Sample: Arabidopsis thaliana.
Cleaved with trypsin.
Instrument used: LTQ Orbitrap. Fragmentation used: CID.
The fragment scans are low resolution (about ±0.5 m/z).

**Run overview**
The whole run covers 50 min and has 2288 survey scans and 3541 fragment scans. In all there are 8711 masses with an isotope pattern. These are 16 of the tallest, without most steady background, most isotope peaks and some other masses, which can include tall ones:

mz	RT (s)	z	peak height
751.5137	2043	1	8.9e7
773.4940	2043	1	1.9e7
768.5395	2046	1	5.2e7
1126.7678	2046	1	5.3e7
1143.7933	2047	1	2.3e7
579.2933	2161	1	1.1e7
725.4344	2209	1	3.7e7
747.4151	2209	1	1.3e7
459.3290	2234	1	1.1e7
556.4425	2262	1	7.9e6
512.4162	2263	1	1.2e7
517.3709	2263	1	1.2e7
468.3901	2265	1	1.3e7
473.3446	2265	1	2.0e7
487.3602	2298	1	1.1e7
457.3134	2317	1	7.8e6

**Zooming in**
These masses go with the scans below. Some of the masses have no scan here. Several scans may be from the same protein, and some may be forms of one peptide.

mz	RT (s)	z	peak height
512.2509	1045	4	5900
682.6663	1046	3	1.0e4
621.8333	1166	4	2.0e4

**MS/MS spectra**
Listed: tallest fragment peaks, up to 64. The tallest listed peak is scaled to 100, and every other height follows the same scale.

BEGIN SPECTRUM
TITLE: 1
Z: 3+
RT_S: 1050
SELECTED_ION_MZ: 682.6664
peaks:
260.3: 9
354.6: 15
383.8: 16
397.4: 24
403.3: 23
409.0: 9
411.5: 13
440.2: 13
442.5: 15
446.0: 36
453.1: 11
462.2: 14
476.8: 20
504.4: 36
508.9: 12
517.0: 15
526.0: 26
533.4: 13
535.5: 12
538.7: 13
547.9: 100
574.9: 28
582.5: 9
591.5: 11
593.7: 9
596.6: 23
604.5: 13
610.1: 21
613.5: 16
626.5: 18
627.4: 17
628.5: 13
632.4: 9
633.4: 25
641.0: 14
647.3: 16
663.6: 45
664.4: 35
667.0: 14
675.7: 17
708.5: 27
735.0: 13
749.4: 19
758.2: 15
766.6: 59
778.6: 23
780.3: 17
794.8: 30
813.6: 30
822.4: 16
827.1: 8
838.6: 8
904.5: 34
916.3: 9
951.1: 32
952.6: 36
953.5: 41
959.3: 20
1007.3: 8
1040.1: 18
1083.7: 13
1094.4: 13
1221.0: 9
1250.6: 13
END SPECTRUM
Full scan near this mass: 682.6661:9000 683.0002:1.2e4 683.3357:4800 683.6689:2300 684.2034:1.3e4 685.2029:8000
Best candidate: AVERHDIWSWSFENAAK (very high)
Marked peaks:
- 403.3: y_4
- 766.6: y_7
- 383.8: y_7++
- 952.6: y_8
- 476.8: y_8++
- 613.5: y_10++
- 708.5: b_6
- 411.5: b_7++
- 504.4: b_8++
- 547.9: b_9++
- 641.0: b_10++
- 758.2: b_12++
- 822.4: b_13++
- 675.7: b_11-H2O++
- 813.6: b_13-H2O++

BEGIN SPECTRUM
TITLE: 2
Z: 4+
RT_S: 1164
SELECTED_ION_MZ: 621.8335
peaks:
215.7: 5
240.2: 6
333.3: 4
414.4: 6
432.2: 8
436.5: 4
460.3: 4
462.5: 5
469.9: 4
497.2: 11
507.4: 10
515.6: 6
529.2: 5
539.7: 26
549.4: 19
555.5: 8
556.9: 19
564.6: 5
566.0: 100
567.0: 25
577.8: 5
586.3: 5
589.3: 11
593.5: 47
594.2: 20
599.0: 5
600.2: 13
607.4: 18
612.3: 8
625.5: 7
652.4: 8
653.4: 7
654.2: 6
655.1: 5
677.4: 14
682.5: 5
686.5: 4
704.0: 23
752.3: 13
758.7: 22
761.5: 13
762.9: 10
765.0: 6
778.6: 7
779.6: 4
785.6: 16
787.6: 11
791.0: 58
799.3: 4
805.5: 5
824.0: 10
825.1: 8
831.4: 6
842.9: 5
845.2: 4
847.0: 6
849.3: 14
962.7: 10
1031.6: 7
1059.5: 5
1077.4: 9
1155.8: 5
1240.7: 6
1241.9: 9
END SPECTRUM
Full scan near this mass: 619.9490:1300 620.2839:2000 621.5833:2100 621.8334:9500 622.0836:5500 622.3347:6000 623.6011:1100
Best candidate: IPEKLAFYDYIGNNPAKGGLFR isolated at M+1 (very high)
Marked peaks:
- 549.4: y_5
- 566.0: y_11++
- 704.0: y_13++
- 761.5: y_14++
- 842.9: y_15++
- 758.7: y_20+++
- 791.0: y_21+++
- 652.4: b_6
- 799.3: b_7
- 962.7: b_8
- 1077.4: b_9
- 539.7: b_9++
- 1240.7: b_10
- 762.9: b_13++
- 677.4: y_6 or b_11++

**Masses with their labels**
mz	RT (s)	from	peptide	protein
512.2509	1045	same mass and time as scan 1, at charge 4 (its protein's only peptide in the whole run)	AVERHDIWSWSFENAAK	At3g16530 (rests on one peptide)
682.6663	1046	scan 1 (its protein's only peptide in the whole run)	AVERHDIWSWSFENAAK	At3g16530 (rests on one peptide)
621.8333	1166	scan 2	IPEKLAFYDYIGNNPAKGGLFR isolated at M+1	psbB